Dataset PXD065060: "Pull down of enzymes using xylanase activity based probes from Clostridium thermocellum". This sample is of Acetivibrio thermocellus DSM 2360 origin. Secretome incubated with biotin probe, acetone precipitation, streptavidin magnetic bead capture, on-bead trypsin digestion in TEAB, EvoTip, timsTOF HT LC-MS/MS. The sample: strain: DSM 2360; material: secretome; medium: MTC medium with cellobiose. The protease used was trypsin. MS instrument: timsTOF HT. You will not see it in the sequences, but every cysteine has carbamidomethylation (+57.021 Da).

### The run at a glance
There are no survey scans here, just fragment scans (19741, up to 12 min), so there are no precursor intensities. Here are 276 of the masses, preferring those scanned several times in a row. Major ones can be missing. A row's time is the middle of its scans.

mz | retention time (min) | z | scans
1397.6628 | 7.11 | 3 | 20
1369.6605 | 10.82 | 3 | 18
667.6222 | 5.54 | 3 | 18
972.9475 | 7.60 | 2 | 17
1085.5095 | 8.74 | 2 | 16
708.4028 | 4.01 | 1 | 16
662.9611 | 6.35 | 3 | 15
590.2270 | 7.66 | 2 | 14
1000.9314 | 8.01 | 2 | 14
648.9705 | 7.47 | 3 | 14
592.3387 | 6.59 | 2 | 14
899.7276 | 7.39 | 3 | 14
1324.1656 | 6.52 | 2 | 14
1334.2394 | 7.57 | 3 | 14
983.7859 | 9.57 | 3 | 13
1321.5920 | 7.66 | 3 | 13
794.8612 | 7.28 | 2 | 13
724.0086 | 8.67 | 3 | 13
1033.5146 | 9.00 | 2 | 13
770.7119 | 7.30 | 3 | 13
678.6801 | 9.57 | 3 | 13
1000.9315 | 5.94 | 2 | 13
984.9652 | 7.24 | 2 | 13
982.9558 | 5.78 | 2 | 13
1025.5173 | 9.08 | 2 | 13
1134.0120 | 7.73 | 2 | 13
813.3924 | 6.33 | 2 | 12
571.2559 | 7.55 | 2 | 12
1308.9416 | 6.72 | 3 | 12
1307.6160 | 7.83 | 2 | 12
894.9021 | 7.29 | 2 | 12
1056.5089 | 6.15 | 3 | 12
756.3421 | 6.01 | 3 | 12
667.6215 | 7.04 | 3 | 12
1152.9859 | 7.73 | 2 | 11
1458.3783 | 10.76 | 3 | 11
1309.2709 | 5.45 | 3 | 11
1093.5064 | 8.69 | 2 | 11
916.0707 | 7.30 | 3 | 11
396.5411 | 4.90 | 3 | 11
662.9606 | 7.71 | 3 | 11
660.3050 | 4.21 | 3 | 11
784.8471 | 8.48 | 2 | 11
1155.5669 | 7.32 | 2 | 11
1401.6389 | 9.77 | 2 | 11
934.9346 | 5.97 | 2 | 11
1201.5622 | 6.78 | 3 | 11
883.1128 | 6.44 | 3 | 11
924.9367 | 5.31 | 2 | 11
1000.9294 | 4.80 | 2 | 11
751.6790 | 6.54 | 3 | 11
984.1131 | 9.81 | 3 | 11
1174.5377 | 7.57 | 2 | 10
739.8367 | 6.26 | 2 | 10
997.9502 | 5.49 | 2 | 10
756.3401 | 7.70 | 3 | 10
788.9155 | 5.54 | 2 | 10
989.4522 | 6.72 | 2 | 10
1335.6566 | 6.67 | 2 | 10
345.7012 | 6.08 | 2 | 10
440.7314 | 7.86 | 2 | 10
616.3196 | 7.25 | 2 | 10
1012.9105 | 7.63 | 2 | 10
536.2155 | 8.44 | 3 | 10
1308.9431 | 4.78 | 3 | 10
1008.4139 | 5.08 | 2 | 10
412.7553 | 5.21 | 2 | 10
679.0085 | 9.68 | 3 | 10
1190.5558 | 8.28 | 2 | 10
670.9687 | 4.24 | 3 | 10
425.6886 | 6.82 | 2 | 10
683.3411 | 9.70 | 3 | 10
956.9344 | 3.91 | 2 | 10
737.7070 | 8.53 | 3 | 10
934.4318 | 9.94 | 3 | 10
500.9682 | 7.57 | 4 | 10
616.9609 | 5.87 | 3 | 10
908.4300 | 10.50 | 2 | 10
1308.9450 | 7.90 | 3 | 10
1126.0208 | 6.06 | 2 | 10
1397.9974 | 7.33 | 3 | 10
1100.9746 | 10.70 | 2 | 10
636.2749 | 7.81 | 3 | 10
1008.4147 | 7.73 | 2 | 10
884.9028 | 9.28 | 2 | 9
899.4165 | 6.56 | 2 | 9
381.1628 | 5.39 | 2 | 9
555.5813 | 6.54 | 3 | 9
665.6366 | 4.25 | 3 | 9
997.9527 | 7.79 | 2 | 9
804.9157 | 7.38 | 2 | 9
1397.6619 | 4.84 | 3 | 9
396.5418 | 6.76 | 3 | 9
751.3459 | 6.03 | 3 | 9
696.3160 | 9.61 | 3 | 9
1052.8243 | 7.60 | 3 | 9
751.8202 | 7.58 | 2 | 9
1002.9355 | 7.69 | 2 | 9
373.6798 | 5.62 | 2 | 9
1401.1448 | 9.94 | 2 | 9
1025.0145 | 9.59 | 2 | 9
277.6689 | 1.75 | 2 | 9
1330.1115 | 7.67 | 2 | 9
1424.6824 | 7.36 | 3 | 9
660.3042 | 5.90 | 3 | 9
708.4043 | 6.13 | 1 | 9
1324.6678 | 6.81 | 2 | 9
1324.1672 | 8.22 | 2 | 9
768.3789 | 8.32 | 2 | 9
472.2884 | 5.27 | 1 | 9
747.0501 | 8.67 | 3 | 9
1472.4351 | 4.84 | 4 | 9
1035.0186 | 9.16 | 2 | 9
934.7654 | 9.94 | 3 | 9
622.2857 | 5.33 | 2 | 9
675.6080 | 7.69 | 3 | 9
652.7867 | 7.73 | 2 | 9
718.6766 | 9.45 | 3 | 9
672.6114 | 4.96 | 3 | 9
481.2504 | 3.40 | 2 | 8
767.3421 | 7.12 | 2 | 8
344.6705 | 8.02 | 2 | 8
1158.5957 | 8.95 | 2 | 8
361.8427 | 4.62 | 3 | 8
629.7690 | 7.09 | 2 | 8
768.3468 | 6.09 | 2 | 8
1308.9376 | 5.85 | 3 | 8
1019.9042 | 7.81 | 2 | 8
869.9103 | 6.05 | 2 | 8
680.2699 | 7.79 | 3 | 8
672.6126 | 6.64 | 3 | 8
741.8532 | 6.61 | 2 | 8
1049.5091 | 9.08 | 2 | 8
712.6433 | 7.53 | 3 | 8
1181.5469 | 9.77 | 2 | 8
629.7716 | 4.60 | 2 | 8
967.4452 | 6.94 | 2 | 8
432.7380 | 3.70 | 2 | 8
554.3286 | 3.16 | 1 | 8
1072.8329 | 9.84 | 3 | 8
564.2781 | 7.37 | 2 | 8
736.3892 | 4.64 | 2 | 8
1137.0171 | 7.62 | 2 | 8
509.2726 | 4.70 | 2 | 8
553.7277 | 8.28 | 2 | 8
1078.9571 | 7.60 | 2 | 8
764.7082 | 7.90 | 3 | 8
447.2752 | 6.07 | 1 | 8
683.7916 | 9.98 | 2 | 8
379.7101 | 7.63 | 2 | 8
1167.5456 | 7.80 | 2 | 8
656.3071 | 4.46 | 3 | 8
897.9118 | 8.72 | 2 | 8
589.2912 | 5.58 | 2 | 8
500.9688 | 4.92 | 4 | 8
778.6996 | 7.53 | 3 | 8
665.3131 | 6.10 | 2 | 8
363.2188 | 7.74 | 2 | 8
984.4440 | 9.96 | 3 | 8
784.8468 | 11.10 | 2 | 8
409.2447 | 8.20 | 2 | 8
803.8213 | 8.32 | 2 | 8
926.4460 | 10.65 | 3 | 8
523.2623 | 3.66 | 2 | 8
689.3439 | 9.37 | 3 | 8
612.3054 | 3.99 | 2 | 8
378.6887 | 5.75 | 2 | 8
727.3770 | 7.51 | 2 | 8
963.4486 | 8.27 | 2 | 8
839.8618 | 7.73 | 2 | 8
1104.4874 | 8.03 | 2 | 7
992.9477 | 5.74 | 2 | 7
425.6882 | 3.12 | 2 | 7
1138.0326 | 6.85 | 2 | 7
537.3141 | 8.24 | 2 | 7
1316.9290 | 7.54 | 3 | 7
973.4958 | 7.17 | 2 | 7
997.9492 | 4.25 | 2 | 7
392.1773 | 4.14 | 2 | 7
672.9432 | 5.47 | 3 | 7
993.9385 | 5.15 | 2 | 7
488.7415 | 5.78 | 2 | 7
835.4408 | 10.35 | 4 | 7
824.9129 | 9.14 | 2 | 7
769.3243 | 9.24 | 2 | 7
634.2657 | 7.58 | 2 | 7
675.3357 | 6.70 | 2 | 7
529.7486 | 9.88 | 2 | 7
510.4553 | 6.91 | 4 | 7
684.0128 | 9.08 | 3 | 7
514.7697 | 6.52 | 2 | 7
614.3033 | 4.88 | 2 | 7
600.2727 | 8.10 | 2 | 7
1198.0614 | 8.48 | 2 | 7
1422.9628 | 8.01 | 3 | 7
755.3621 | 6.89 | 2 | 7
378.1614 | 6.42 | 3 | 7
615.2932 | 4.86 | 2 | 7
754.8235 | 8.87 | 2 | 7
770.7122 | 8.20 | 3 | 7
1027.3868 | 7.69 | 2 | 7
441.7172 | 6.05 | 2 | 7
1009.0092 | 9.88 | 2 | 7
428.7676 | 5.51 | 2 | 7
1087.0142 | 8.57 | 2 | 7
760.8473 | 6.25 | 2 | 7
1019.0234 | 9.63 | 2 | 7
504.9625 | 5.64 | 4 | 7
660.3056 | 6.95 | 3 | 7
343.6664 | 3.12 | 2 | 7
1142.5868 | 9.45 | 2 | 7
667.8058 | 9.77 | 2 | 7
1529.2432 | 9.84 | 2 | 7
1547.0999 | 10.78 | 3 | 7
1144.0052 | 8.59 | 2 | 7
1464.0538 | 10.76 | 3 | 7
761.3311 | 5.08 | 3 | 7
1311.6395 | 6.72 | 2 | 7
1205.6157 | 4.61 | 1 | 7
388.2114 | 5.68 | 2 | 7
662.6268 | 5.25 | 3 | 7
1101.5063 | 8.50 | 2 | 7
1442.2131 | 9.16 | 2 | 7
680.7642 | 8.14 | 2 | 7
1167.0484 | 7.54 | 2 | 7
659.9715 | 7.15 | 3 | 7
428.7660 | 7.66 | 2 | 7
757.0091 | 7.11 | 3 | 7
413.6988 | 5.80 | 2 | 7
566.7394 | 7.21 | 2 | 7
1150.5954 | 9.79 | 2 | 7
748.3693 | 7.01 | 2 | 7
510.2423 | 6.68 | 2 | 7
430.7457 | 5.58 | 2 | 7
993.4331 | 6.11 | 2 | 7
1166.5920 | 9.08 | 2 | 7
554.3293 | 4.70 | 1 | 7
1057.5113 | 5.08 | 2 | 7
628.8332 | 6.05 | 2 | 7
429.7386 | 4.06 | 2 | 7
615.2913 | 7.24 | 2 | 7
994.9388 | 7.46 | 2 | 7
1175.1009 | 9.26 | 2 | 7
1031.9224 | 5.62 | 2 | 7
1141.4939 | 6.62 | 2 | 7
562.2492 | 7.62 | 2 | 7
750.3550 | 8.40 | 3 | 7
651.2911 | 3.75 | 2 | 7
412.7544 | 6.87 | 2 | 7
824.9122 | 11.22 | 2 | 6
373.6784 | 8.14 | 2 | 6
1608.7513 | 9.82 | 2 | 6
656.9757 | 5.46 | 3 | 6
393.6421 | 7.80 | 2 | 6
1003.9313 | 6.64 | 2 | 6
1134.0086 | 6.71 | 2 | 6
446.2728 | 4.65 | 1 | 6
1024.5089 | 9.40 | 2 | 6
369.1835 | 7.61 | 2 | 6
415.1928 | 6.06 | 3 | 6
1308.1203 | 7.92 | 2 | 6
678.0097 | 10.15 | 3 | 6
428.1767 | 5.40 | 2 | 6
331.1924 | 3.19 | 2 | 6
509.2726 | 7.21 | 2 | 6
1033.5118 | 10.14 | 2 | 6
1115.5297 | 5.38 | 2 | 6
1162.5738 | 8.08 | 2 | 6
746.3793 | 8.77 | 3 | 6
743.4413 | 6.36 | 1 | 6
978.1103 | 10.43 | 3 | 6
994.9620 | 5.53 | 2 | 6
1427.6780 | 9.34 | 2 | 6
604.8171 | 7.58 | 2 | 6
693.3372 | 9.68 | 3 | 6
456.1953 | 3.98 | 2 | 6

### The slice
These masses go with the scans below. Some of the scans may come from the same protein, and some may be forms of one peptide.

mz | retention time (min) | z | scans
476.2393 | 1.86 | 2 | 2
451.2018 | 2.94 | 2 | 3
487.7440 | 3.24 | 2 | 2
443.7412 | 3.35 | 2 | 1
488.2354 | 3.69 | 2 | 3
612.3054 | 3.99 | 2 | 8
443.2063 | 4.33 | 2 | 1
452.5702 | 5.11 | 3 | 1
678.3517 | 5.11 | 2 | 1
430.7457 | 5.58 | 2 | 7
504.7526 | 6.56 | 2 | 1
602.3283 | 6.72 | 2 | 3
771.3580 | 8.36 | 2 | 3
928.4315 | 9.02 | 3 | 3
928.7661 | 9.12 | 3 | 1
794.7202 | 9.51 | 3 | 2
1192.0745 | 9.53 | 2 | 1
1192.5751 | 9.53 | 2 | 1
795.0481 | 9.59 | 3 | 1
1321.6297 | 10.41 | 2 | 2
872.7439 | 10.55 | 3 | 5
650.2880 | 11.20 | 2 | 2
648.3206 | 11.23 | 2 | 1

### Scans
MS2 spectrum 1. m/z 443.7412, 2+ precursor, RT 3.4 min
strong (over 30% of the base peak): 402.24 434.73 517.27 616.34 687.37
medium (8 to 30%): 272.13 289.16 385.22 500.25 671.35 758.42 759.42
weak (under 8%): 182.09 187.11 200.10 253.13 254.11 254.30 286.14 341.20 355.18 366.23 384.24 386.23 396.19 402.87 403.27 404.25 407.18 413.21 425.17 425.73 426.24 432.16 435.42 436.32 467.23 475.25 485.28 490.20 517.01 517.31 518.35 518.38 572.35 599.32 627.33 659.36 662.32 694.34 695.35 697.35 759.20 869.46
Peak labels: 289.16 (y2+), 402.24 (y3+), 517.27 (y4+), 616.34 (y5+), 687.37 (y6+), 758.42 (y7+), 200.10 (b2+), 272.13 (y2-NH3+), 385.22 (y3-NH3+), 500.25 (y4-NH3+), 599.32 (y5-NH3+), 182.09 (b2-H2O+), 253.13 (b3-H2O+), 254.11 (b3-NH3+), 467.23 (b5-H2O+), 694.34 (b7-H2O+), 434.73 (parent-H2O++), 286.14 (int AVD)
Sequence: QAAVDINR - 99%
Protein: Beta-xylanase (Cthe_0912, A3DDW7)

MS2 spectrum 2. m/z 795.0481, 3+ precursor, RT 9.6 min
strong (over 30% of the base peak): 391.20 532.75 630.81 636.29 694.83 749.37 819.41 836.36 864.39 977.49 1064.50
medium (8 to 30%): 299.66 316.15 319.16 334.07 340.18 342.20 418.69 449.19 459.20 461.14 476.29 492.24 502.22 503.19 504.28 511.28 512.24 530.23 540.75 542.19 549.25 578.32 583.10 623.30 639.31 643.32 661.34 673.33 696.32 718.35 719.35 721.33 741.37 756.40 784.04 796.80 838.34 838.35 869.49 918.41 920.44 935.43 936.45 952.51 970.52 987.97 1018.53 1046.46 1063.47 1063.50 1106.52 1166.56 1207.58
Peak labels: 319.16 (y3+), 549.25 (y5+), 636.29 (y6+), 749.37 (y7+), 864.39 (y8+), 977.49 (y9+), 1106.52 (y10+), 1207.58 (y11+), 391.20 (b3+), 504.28 (b4+), 721.33 (b6+), 836.36 (b7+), 935.43 (b8+), 1063.50 (b9+), 987.97 (y18-H2O++), 918.41 (b8-NH3+), 1046.46 (b9-NH3+), 316.15 (int DIS), 503.19 (int CDVQ)
Sequence: YINIGCDVQITELDISTEN[Deamidated]GK - 95%
Protein: Beta-xylanase (Cthe_0912, A3DDW7)

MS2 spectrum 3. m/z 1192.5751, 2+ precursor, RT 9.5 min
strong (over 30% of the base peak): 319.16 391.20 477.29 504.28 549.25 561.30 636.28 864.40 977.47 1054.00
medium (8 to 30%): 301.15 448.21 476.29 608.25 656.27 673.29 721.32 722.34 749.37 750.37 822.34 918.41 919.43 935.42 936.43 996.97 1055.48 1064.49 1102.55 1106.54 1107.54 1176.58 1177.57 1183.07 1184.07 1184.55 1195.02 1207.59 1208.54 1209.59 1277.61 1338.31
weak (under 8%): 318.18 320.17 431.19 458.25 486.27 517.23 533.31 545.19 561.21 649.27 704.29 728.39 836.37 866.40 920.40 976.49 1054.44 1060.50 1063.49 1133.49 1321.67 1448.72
Peak labels: 319.16 (y3+), 448.21 (y4+), 549.25 (y5+), 636.28 (y6+), 749.37 (y7+), 864.40 (y8+), 977.47 (y9+), 1106.54 (y10+), 1207.59 (y11+), 1448.72 (y13+), 996.97 (y18++), 1054.00 (y19++), 391.20 (b3+), 504.28 (b4+), 561.30 (b5+), 721.32 (b6+), 836.37 (b7+), 935.42 (b8+), 1063.49 (b9+), 1176.58 (b10+), 1277.61 (b11+), 301.15 (y3-H2O+), 486.27 (b4-H2O+), 704.29 (b6-NH3+), 918.41 (b8-NH3+), 476.29 (a4+), 533.31 (a5+), 1183.07 (parent-H2O++), 936.43 (b8+ iso1), 1064.49 (b9+ iso1), 1107.54 (y10+ iso1), 1177.57 (b10+ iso1)
Sequence: YINIGCDVQITELDISTEN[Deamidated]GK selected as M+1 - 90%
Protein: Beta-xylanase (Cthe_0912, A3DDW7)

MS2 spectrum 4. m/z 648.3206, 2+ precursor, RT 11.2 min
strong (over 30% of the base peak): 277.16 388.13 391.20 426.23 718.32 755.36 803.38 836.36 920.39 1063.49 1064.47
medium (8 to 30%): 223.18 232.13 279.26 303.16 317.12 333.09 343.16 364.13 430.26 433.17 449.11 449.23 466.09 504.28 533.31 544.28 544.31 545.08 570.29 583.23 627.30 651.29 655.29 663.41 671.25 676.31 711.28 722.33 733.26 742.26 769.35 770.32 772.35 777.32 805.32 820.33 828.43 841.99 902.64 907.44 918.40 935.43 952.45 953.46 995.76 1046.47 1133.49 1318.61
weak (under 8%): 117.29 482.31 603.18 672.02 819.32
Compared with scan 2, this peptide measures about 1087.50 Da lighter. Shared peaks include scan 2's b3+, b4+, b7+, b8+ and b9+.
Peak labels: 277.16 (b2+), 391.20 (b3+), 504.28 (b4+), 836.36 (b7+), 935.43 (b8+), 1063.49 (b9+), 544.28 (b5-NH3+), 819.32 (b7-NH3+), 918.40 (b8-NH3+), 1046.47 (b9-NH3+), 907.44 (a8+), 333.09 (int GCD), 343.16 (int DVQ)
Sequence: YINIGCDVQIT - 98%
Protein: Beta-xylanase (Cthe_0912, A3DDW7)

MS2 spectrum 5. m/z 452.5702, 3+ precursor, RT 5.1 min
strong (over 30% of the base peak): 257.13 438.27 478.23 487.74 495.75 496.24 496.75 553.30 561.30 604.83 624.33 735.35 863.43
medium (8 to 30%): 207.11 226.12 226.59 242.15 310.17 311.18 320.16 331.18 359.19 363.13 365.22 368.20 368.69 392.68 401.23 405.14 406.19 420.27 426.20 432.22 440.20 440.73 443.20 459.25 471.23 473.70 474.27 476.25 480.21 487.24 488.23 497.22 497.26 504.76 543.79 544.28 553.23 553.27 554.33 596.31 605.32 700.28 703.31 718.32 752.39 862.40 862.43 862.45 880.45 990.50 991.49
Peak labels: 310.17 (y2+), 438.27 (y3+), 553.30 (y4+), 624.33 (y5+), 752.39 (y6+), 880.45 (y7+), 440.73 (y7++), 504.76 (y8++), 561.30 (y9++), 604.83 (y10++), 476.25 (b4+), 735.35 (y6-NH3+), 862.45 (y7-H2O+), 863.43 (y7-NH3+), 432.22 (y7-NH3++), 990.50 (y8-H2O+), 991.49 (y8-NH3+), 495.75 (y8-H2O++), 496.24 (y8-NH3++), 596.31 (y10-NH3++), 207.11 (a2+), 257.13 (int QQ), 478.23 (int ADKY)
Sequence: FSLQQQADKYK - 99%
Protein: Beta-xylanase (Cthe_0912, A3DDW7)

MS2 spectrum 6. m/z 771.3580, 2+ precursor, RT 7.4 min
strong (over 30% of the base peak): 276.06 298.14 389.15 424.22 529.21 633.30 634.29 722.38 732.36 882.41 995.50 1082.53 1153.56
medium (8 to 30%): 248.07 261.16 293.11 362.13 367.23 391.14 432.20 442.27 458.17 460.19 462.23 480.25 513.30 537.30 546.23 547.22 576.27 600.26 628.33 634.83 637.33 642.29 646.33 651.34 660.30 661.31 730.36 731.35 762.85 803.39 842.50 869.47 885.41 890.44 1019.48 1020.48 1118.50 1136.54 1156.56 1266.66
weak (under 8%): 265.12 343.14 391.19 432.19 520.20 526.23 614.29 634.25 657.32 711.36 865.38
Peak labels: 261.16 (y2+), 424.22 (y3+), 537.30 (y4+), 651.34 (y5+), 722.38 (y6+), 882.41 (y7+), 995.50 (y8+), 1082.53 (y9+), 1153.56 (y10+), 1266.66 (y11+), 276.06 (b2+), 389.15 (b3+), 460.19 (b4+), 547.22 (b5+), 660.30 (b6+), 1118.50 (b10+), 865.38 (y7-NH3+), 1136.54 (y10-NH3+), 529.21 (b5-H2O+), 642.29 (b6-H2O+), 248.07 (a2+), 432.19 (a4+), 762.85 (parent-NH3++)
Sequence: DCIASICANLYNK - 99%
Protein: Beta-xylanase (Cthe_0912, A3DDW7)

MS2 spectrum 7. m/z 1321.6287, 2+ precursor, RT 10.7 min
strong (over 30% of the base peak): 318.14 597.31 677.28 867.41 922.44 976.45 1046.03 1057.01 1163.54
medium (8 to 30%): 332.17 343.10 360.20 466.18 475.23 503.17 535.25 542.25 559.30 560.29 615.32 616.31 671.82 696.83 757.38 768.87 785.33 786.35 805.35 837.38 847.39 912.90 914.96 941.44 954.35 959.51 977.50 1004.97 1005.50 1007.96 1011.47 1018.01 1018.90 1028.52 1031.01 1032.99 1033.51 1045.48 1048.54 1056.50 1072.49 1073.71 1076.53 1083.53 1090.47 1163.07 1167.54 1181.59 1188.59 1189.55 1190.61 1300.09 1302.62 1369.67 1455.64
Peak labels: 360.20 (y3+), 475.23 (y4+), 677.28 (y6+), 847.39 (y8+), 976.45 (y9+), 1090.47 (y10+), 1189.55 (y11+), 1163.07 (y21++), 318.14 (b2+), 615.32 (b5+), 1005.50 (b8+), 1076.53 (b9+), 597.31 (b5-H2O+), 977.50 (a8+), 1048.54 (a9+)
Sequence: [Delta:H(2)C(2)]-QYPSLNLYAYDVVNEAVSDDANR - 90%
Protein: Beta-xylanase (Cthe_0912, A3DDW7)

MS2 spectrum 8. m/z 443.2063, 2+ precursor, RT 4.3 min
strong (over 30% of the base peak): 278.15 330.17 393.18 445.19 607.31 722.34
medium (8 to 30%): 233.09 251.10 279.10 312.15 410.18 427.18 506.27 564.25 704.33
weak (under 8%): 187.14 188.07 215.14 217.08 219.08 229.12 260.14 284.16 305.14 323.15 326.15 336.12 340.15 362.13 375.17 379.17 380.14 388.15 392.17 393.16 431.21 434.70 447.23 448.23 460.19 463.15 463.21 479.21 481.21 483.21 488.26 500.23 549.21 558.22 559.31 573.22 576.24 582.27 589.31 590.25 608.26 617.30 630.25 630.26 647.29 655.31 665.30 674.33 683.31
Peak labels: 278.15 (y2+), 393.18 (y3+), 506.27 (y4+), 607.31 (y5+), 722.34 (y6+), 279.10 (b2+), 380.14 (b3+), 608.26 (b5+), 260.14 (y2-H2O+), 375.17 (y3-H2O+), 589.31 (y5-H2O+), 704.33 (y6-H2O+), 362.13 (b3-H2O+), 590.25 (b5-H2O+), 251.10 (a2+), 187.14 (int TI-CO), 215.14 (int TI), 217.08 (int DT), 229.12 (int ID), 312.15 (int DTI-H2O), 330.17 (int DTI), 445.19 (int DTID)
Sequence: YDTIDMK - 99%
Protein: Beta-xylanase (Cthe_0912, A3DDW7)

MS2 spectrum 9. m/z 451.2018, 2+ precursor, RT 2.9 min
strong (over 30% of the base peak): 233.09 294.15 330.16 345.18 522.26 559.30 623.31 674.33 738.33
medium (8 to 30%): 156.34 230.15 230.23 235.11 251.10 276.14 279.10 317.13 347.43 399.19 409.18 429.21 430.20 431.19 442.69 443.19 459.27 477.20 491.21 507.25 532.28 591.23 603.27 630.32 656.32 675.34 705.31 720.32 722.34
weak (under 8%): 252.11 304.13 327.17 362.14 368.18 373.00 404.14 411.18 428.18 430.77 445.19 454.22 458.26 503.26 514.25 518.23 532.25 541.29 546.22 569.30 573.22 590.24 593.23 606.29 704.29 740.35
Against scan 8, the neutral mass is about 15.99 Da heavier. The peaks in common include scan 8's b2+. Shifted by that mass: scan 8's y2+ to 294.15, y3+ to 409.18, y4+ to 522.26, y5+ to 623.31, y6+ to 738.33.
Peak labels: 294.15 (y2+), 409.18 (y3+), 522.26 (y4+), 623.31 (y5+), 738.33 (y6+), 279.10 (b2+), 276.14 (y2-H2O+), 345.18 (y3-CH4SO+), 458.26 (y4-CH4SO+), 720.32 (y6-H2O+), 362.14 (b3-H2O+), 590.24 (b5-H2O+), 442.69 (parent-NH3++), 477.20 (int TIDM[Oxidation]), 443.19 (parent-NH3++ iso1)
Sequence: YDTIDM[Oxidation]K - 99%
Protein: Beta-xylanase (Cthe_0912, A3DDW7)

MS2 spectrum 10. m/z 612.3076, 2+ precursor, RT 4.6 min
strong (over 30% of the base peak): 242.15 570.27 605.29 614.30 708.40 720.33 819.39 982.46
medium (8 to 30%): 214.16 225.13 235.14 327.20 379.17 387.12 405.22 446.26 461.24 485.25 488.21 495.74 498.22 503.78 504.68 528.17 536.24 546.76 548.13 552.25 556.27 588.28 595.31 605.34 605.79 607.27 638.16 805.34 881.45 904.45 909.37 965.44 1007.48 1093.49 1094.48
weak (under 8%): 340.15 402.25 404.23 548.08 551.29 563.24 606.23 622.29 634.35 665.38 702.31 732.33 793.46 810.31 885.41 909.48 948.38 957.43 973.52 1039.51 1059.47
Peak labels: 404.23 (y3+), 461.24 (y4+), 605.29 (y6+), 720.33 (y7+), 819.39 (y8+), 982.46 (y9+), 242.15 (b2+), 405.22 (b3+), 588.28 (y6-NH3+), 702.31 (y7-H2O+), 965.44 (y9-NH3+), 1093.49 (y10-NH3+), 546.76 (y10-H2O++), 225.13 (b2-NH3+), 214.16 (a2+)
Sequence: LQYVDGSGTQR - 99%
Protein: Beta-xylanase (Cthe_0912, A3DDW7)

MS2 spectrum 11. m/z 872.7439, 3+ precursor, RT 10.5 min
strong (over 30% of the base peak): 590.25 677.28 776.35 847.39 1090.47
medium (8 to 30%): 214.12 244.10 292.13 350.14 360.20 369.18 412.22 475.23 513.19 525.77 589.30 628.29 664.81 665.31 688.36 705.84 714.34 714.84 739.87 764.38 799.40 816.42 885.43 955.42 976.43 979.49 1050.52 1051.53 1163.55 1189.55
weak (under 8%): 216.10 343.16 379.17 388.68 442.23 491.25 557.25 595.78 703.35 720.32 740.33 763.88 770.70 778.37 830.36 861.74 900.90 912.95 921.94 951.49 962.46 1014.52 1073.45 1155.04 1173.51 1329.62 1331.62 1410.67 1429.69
Relative to scan 7, this peptide measures about 26.03 Da lighter. Shared peaks include scan 7's y3+, y4+, y6+, y8+, y9+, y10+ and y11+. Moved by the same mass: scan 7's b5+ to 589.30, b8+ to 979.49.
Peak labels: 360.20 (y3+), 475.23 (y4+), 590.25 (y5+), 677.28 (y6+), 776.35 (y7+), 388.68 (y7++), 847.39 (y8+), 976.43 (y9+), 1090.47 (y10+), 1189.55 (y11+), 900.90 (y16++), 292.13 (b2+), 589.30 (b5+), 703.35 (b6+), 816.42 (b7+), 979.49 (b8+), 1050.52 (b9+), 830.36 (y8-NH3+), 1073.45 (y10-NH3+), 799.40 (b7-NH3+), 962.46 (b8-NH3+), 1410.67 (b12-NH3+), 951.49 (a8+), 214.12 (int VN), 343.16 (int VNE), 350.14 (int AYD), 412.22 (int PSLN), 688.36 (int PSLNLY), 1051.53 (b9+ iso1)
Sequence: QYPSLNLYAYDVVNEAVSDDANR - 99%
Protein: Beta-xylanase (Cthe_0912, A3DDW7)

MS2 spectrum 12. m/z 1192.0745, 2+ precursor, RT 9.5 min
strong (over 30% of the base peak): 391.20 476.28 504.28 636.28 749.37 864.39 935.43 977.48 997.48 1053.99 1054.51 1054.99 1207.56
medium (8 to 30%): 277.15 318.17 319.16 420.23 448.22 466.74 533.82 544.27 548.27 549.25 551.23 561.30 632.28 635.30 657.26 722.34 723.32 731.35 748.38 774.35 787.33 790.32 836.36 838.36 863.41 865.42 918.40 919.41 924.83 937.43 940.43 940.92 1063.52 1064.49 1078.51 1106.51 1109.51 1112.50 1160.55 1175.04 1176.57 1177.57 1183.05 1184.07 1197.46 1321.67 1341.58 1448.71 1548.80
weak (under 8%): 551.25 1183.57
The same neutral mass as scan 2, in a different charge state and at about the same time. The peaks in common include that scan's y3+, y5+, y6+, y7+, y8+, y9+, y10+ and y11+.
Peak labels: 319.16 (y3+), 549.25 (y5+), 636.28 (y6+), 749.37 (y7+), 864.39 (y8+), 977.48 (y9+), 1106.51 (y10+), 1207.56 (y11+), 1448.71 (y13+), 940.43 (y17++), 1053.99 (y19++), 277.15 (b2+), 391.20 (b3+), 504.28 (b4+), 561.30 (b5+), 836.36 (b7+), 935.43 (b8+), 1176.57 (b10+), 731.35 (y7-H2O+), 544.27 (b5-NH3+), 918.40 (b8-NH3+), 476.28 (a4+), 1183.05 (parent-H2O++)
Sequence: YINIGCDVQITELDISTEN[Deamidated]GK - 90%
Protein: Beta-xylanase (Cthe_0912, A3DDW7)

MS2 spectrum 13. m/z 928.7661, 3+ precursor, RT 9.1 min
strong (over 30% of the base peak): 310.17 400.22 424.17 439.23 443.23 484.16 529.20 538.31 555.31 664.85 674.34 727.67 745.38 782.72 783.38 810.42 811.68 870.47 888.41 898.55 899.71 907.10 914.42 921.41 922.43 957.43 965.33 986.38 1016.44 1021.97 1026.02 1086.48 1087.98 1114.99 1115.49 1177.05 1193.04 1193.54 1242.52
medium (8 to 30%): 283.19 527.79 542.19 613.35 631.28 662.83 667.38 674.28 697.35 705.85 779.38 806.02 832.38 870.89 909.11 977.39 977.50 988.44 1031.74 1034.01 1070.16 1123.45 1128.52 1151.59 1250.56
Peak labels: no assignments
Sequence: unidentified

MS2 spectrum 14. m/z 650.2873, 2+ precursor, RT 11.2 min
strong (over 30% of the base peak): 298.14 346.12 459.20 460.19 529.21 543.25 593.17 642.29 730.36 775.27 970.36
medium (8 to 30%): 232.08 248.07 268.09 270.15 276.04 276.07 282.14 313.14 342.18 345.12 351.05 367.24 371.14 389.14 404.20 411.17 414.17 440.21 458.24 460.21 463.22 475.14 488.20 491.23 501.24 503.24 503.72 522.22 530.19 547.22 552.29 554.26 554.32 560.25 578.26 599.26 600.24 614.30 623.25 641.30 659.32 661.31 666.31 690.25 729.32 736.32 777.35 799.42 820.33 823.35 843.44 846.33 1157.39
Against scan 6, this peptide measures about 242.14 Da lighter. Recurring here: that scan's b2+, b4+ and b5+.
Peak labels: 276.07 (b2+), 460.19 (b4+), 547.22 (b5+), 820.33 (b7+), 463.22 (y4-NH3+), 623.25 (y5-NH3+), 371.14 (b3-H2O+), 529.21 (b5-H2O+), 642.29 (b6-H2O+), 248.07 (a2+), 346.12 (int CAN), 459.20 (int ICAN)
Sequence: DCIASICANLY - 99%
Protein: Beta-xylanase (Cthe_0912, A3DDW7)

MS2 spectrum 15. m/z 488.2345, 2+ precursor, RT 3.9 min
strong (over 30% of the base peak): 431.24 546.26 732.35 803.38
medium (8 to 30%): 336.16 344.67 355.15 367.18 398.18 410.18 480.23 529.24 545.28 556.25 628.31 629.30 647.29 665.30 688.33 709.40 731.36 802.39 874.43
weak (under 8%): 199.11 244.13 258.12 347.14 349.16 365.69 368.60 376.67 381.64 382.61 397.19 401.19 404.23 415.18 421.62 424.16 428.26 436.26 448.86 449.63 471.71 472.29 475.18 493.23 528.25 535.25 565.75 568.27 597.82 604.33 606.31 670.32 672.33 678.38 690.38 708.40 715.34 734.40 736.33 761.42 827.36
Peak labels: 431.24 (y4+), 546.26 (y5+), 732.35 (y6+), 803.38 (y7+), 874.43 (y8+), 244.13 (b3+), 529.24 (y5-NH3+), 258.12 (int AW)
Sequence: TAAWN[Deamidated]GAQR - 98%
Protein: Beta-xylanase (Cthe_0912, A3DDW7)

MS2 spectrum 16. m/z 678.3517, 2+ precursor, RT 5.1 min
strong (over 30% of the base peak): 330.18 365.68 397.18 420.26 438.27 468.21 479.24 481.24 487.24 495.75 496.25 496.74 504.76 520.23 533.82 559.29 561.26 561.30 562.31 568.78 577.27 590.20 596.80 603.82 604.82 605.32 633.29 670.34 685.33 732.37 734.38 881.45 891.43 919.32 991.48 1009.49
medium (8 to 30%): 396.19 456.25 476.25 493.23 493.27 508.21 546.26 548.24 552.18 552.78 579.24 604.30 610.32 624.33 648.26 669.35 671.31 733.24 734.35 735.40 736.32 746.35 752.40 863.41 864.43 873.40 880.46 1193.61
The same neutral mass as scan 5, in a different charge state and at about the same time. The peaks in common include that scan's b4+, y3+, y5+, y6+, y7+, y8++, y9++ and y10++.
Peak labels: 438.27 (y3+), 624.33 (y5+), 752.40 (y6+), 880.46 (y7+), 504.76 (y8++), 561.30 (y9++), 604.82 (y10++), 476.25 (b4+), 604.30 (b5+), 732.37 (b6+), 420.26 (y3-H2O+), 734.38 (y6-H2O+), 863.41 (y7-NH3+), 991.48 (y8-NH3+), 495.75 (y8-H2O++), 496.25 (y8-NH3++), 552.78 (y9-NH3++), 330.18 (b3-H2O+), 669.35 (parent-H2O++), 605.32 (y10++ iso1)
Sequence: FSLQQQADKYK - 99%
Protein: Beta-xylanase (Cthe_0912, A3DDW7)

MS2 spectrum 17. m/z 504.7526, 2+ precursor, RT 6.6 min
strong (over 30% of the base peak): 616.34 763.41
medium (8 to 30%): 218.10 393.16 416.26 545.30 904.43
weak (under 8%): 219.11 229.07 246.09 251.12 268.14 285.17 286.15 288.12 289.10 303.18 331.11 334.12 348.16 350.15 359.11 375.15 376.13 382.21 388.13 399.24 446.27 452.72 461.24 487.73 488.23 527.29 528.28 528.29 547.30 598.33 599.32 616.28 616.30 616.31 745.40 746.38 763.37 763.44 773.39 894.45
Peak labels: 303.18 (y2+), 416.26 (y3+), 545.30 (y4+), 616.34 (y5+), 763.41 (y6+), 382.21 (y6++), 894.45 (y7+), 246.09 (b2+), 393.16 (b3+), 285.17 (y2-H2O+), 286.15 (y2-NH3+), 399.24 (y3-NH3+), 527.29 (y4-H2O+), 528.28 (y4-NH3+), 598.33 (y5-H2O+), 599.32 (y5-NH3+), 745.40 (y6-H2O+), 746.38 (y6-NH3+), 229.07 (b2-NH3+), 375.15 (b3-H2O+), 376.13 (b3-NH3+), 218.10 (a2+), 219.11 (int FA), 348.16 (int FAE), 350.15 (int MFA), 461.24 (int FAEI)
Sequence: NMFAEIQR - 99%
Protein: Beta-xylanase (Cthe_0912, A3DDW7)

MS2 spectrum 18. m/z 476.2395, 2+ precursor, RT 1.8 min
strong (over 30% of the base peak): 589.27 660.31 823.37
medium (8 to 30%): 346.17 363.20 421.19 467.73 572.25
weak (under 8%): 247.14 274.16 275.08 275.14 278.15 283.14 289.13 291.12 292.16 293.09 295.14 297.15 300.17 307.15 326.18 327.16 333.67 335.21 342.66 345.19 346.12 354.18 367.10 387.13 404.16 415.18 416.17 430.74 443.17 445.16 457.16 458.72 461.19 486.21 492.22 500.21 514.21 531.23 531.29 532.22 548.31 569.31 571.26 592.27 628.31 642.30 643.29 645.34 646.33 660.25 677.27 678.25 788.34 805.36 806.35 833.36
Peak labels: 307.15 (y2+), 421.19 (y3+), 492.22 (y4+), 589.27 (y5+), 295.14 (y5++), 660.31 (y6+), 823.37 (y7+), 292.16 (b2+), 363.20 (b3+), 531.29 (b5+), 645.34 (b6+), 805.36 (b7+), 289.13 (y2-H2O+), 404.16 (y3-NH3+), 572.25 (y5-NH3+), 643.29 (y6-NH3+), 806.35 (y7-NH3+), 274.16 (b2-H2O+), 275.14 (b2-NH3+), 345.19 (b3-H2O+), 346.17 (b3-NH3+), 628.31 (b6-NH3+), 788.34 (b7-NH3+), 335.21 (a3+), 467.73 (parent-NH3++), 275.08 (int NC), 283.14 (int PAN), 346.12 (int ANC), 354.18 (int APAN), 443.17 (int PANC)
Sequence: KYAPANCK - 99%
Protein: Beta-xylanase (Cthe_0912, A3DDW7)

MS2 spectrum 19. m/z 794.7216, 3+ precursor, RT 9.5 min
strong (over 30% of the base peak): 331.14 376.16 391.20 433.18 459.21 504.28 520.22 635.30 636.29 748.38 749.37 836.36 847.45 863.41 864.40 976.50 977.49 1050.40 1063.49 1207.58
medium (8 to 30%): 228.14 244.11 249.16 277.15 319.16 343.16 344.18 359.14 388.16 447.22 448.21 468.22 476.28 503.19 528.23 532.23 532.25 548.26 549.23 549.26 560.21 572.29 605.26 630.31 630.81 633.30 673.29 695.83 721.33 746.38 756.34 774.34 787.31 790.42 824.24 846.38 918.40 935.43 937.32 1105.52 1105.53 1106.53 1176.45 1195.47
Compared with scan 2, this peptide measures about 0.98 Da lighter. The peaks in common include that scan's b3+, b4+, b6+, b7+, b8+ and b9+. Shifted by that mass: that scan's y5+ to 548.26, y6+ to 635.30, y7+ to 748.38, y8+ to 863.41, y9+ to 976.50.
Peak labels: 447.22 (y4+), 548.26 (y5+), 635.30 (y6+), 748.38 (y7+), 863.41 (y8+), 976.50 (y9+), 1105.53 (y10+), 277.15 (b2+), 391.20 (b3+), 504.28 (b4+), 721.33 (b6+), 836.36 (b7+), 935.43 (b8+), 1063.49 (b9+), 846.38 (y8-NH3+), 918.40 (b8-NH3+), 249.16 (a2+), 476.28 (a4+), 343.16 (int DVQ), 344.18 (int ITE), 459.21 (int TELD), 503.19 (int CDVQ)
Sequence: YINIGCDVQITELDISTENGK - 99%
Protein: Beta-xylanase (Cthe_0912, A3DDW7)

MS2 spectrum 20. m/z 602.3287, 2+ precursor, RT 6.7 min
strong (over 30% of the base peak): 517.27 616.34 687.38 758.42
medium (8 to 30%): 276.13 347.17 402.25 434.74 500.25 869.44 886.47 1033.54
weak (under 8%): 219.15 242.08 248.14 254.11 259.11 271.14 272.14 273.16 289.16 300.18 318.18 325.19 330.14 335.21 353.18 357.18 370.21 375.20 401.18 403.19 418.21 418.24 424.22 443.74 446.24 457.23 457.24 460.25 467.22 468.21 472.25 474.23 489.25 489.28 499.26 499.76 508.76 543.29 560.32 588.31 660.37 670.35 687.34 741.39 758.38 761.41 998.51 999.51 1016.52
Relative to scan 1, this peptide measures about 317.18 Da heavier. Recurring here: that scan's y2+, y3+, y5+ and y7+. Moved by the same mass: that scan's b2+ to 517.27 (b5+ here).
Peak labels: 289.16 (y2+), 402.25 (y3+), 616.34 (y5+), 758.42 (y7+), 886.47 (y8+), 443.74 (y8++), 1033.54 (y9+), 318.18 (b3+), 446.24 (b4+), 517.27 (b5+), 588.31 (b6+), 687.38 (b7+), 272.14 (y2-NH3+), 741.39 (y7-NH3+), 869.44 (y8-NH3+), 434.74 (y8-H2O++), 1016.52 (y9-NH3+), 508.76 (y9-NH3++), 499.26 (b5-H2O+), 500.25 (b5-NH3+), 670.35 (b7-NH3+), 418.24 (a4+), 489.28 (a5+), 560.32 (a6+), 248.14 (int FQ-CO), 271.14 (int QAA), 276.13 (int FQ), 347.17 (int FQA), 357.18 (int AAVD), 370.21 (int QAAV), 375.20 (int VFQ), 418.21 (int FQAA)
Sequence: AVFQAAVDINR - 99%
Protein: Beta-xylanase (Cthe_0912, A3DDW7)

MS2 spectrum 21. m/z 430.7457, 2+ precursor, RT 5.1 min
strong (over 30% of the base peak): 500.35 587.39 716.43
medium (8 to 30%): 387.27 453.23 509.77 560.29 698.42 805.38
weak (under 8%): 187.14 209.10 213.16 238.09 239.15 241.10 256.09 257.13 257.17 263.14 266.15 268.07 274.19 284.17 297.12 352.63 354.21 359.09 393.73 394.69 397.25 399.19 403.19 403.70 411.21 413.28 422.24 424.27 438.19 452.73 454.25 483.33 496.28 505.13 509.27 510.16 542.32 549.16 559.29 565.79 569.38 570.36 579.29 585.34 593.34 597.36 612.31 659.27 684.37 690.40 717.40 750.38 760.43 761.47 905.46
Peak labels: 274.19 (y2+), 387.27 (y3+), 500.35 (y4+), 587.39 (y5+), 716.43 (y6+), 483.33 (y4-NH3+), 569.38 (y5-H2O+), 570.36 (y5-NH3+), 698.42 (y6-H2O+), 256.09 (b3-H2O+)
Sequence: GSESLLVR - 99%
Protein: Beta-xylanase (Cthe_0912, A3DDW7)

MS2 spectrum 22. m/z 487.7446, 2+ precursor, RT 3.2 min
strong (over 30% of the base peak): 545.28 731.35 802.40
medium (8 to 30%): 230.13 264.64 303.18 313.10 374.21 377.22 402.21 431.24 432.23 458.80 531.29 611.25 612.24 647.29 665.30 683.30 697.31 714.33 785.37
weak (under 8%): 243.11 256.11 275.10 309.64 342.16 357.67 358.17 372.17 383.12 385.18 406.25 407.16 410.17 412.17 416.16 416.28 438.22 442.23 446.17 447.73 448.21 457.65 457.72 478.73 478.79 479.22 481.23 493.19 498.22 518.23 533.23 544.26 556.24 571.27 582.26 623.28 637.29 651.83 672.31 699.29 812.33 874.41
Compared with scan 15, the neutral mass is about 0.98 Da lighter. The peaks in common include that scan's y4+. Shifted by that mass: scan 15's y5+ to 545.28, y6+ to 731.35, y7+ to 802.40.
Peak labels: 303.18 (y2+), 374.21 (y3+), 431.24 (y4+), 545.28 (y5+), 731.35 (y6+), 802.40 (y7+), 544.26 (b5+), 672.31 (b7+), 714.33 (y6-NH3+), 357.67 (y6-NH3++), 785.37 (y7-NH3+), 478.73 (parent-H2O++), 243.11 (int NGA), 372.17 (int AWN)
Sequence: TAAWNGAQR - 99%
Protein: Beta-xylanase (Cthe_0912, A3DDW7)

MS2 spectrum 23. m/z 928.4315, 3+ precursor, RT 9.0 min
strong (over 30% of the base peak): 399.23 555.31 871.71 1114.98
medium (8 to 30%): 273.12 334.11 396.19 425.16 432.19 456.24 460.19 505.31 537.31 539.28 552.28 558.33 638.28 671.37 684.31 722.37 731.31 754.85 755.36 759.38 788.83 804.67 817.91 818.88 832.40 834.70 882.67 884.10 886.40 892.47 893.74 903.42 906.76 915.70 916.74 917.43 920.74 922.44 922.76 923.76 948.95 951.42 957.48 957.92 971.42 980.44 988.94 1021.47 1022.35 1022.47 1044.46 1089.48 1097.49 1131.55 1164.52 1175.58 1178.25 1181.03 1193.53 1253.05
Peak labels: no assignments
Sequence: unknown

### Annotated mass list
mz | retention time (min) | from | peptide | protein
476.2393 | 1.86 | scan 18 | KYAPANCK | Beta-xylanase (A3DDW7)
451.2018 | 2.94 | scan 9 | YDTIDM[Oxidation]K | Beta-xylanase (A3DDW7)
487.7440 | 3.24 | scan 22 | TAAWNGAQR | Beta-xylanase (A3DDW7)
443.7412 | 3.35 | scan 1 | QAAVDINR | Beta-xylanase (A3DDW7)
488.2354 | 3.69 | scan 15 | TAAWN[Deamidated]GAQR | Beta-xylanase (A3DDW7)
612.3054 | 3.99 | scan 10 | LQYVDGSGTQR | Beta-xylanase (A3DDW7)
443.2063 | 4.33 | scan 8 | YDTIDMK | Beta-xylanase (A3DDW7)
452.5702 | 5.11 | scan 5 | FSLQQQADKYK | Beta-xylanase (A3DDW7)
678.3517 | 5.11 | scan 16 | FSLQQQADKYK | Beta-xylanase (A3DDW7)
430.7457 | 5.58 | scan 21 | GSESLLVR | Beta-xylanase (A3DDW7)
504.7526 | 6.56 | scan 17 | NMFAEIQR | Beta-xylanase (A3DDW7)
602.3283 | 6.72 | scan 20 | AVFQAAVDINR | Beta-xylanase (A3DDW7)
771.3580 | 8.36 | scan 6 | DCIASICANLYNK | Beta-xylanase (A3DDW7)
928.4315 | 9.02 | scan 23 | not assigned | -
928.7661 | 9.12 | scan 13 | not assigned | -
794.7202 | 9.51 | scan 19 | YINIGCDVQITELDISTENGK | Beta-xylanase (A3DDW7)
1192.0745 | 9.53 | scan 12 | YINIGCDVQITELDISTEN[Deamidated]GK | Beta-xylanase (A3DDW7)
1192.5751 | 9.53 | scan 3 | YINIGCDVQITELDISTEN[Deamidated]GK selected as M+1 | Beta-xylanase (A3DDW7)
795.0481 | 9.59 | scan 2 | YINIGCDVQITELDISTEN[Deamidated]GK | Beta-xylanase (A3DDW7)
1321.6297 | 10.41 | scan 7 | [Delta:H(2)C(2)]-QYPSLNLYAYDVVNEAVSDDANR | Beta-xylanase (A3DDW7)
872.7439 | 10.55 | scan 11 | QYPSLNLYAYDVVNEAVSDDANR | Beta-xylanase (A3DDW7)
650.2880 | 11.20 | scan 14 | DCIASICANLY | Beta-xylanase (A3DDW7)
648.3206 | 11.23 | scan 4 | YINIGCDVQIT | Beta-xylanase (A3DDW7)

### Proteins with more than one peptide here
- Scans 1, 2, 3, 4, 5, 6, 7, 8, 9, 10, 11, 12, 14, 15, 16, 17, 18, 19, 20, 21 and 22: 14 peptides of Beta-xylanase (Cthe_0912, A3DDW7). These scans cover residues 315-345, 383-390, 405-417, 449-491, 598-605, 608-616 and 650-667 of its 1077 residues.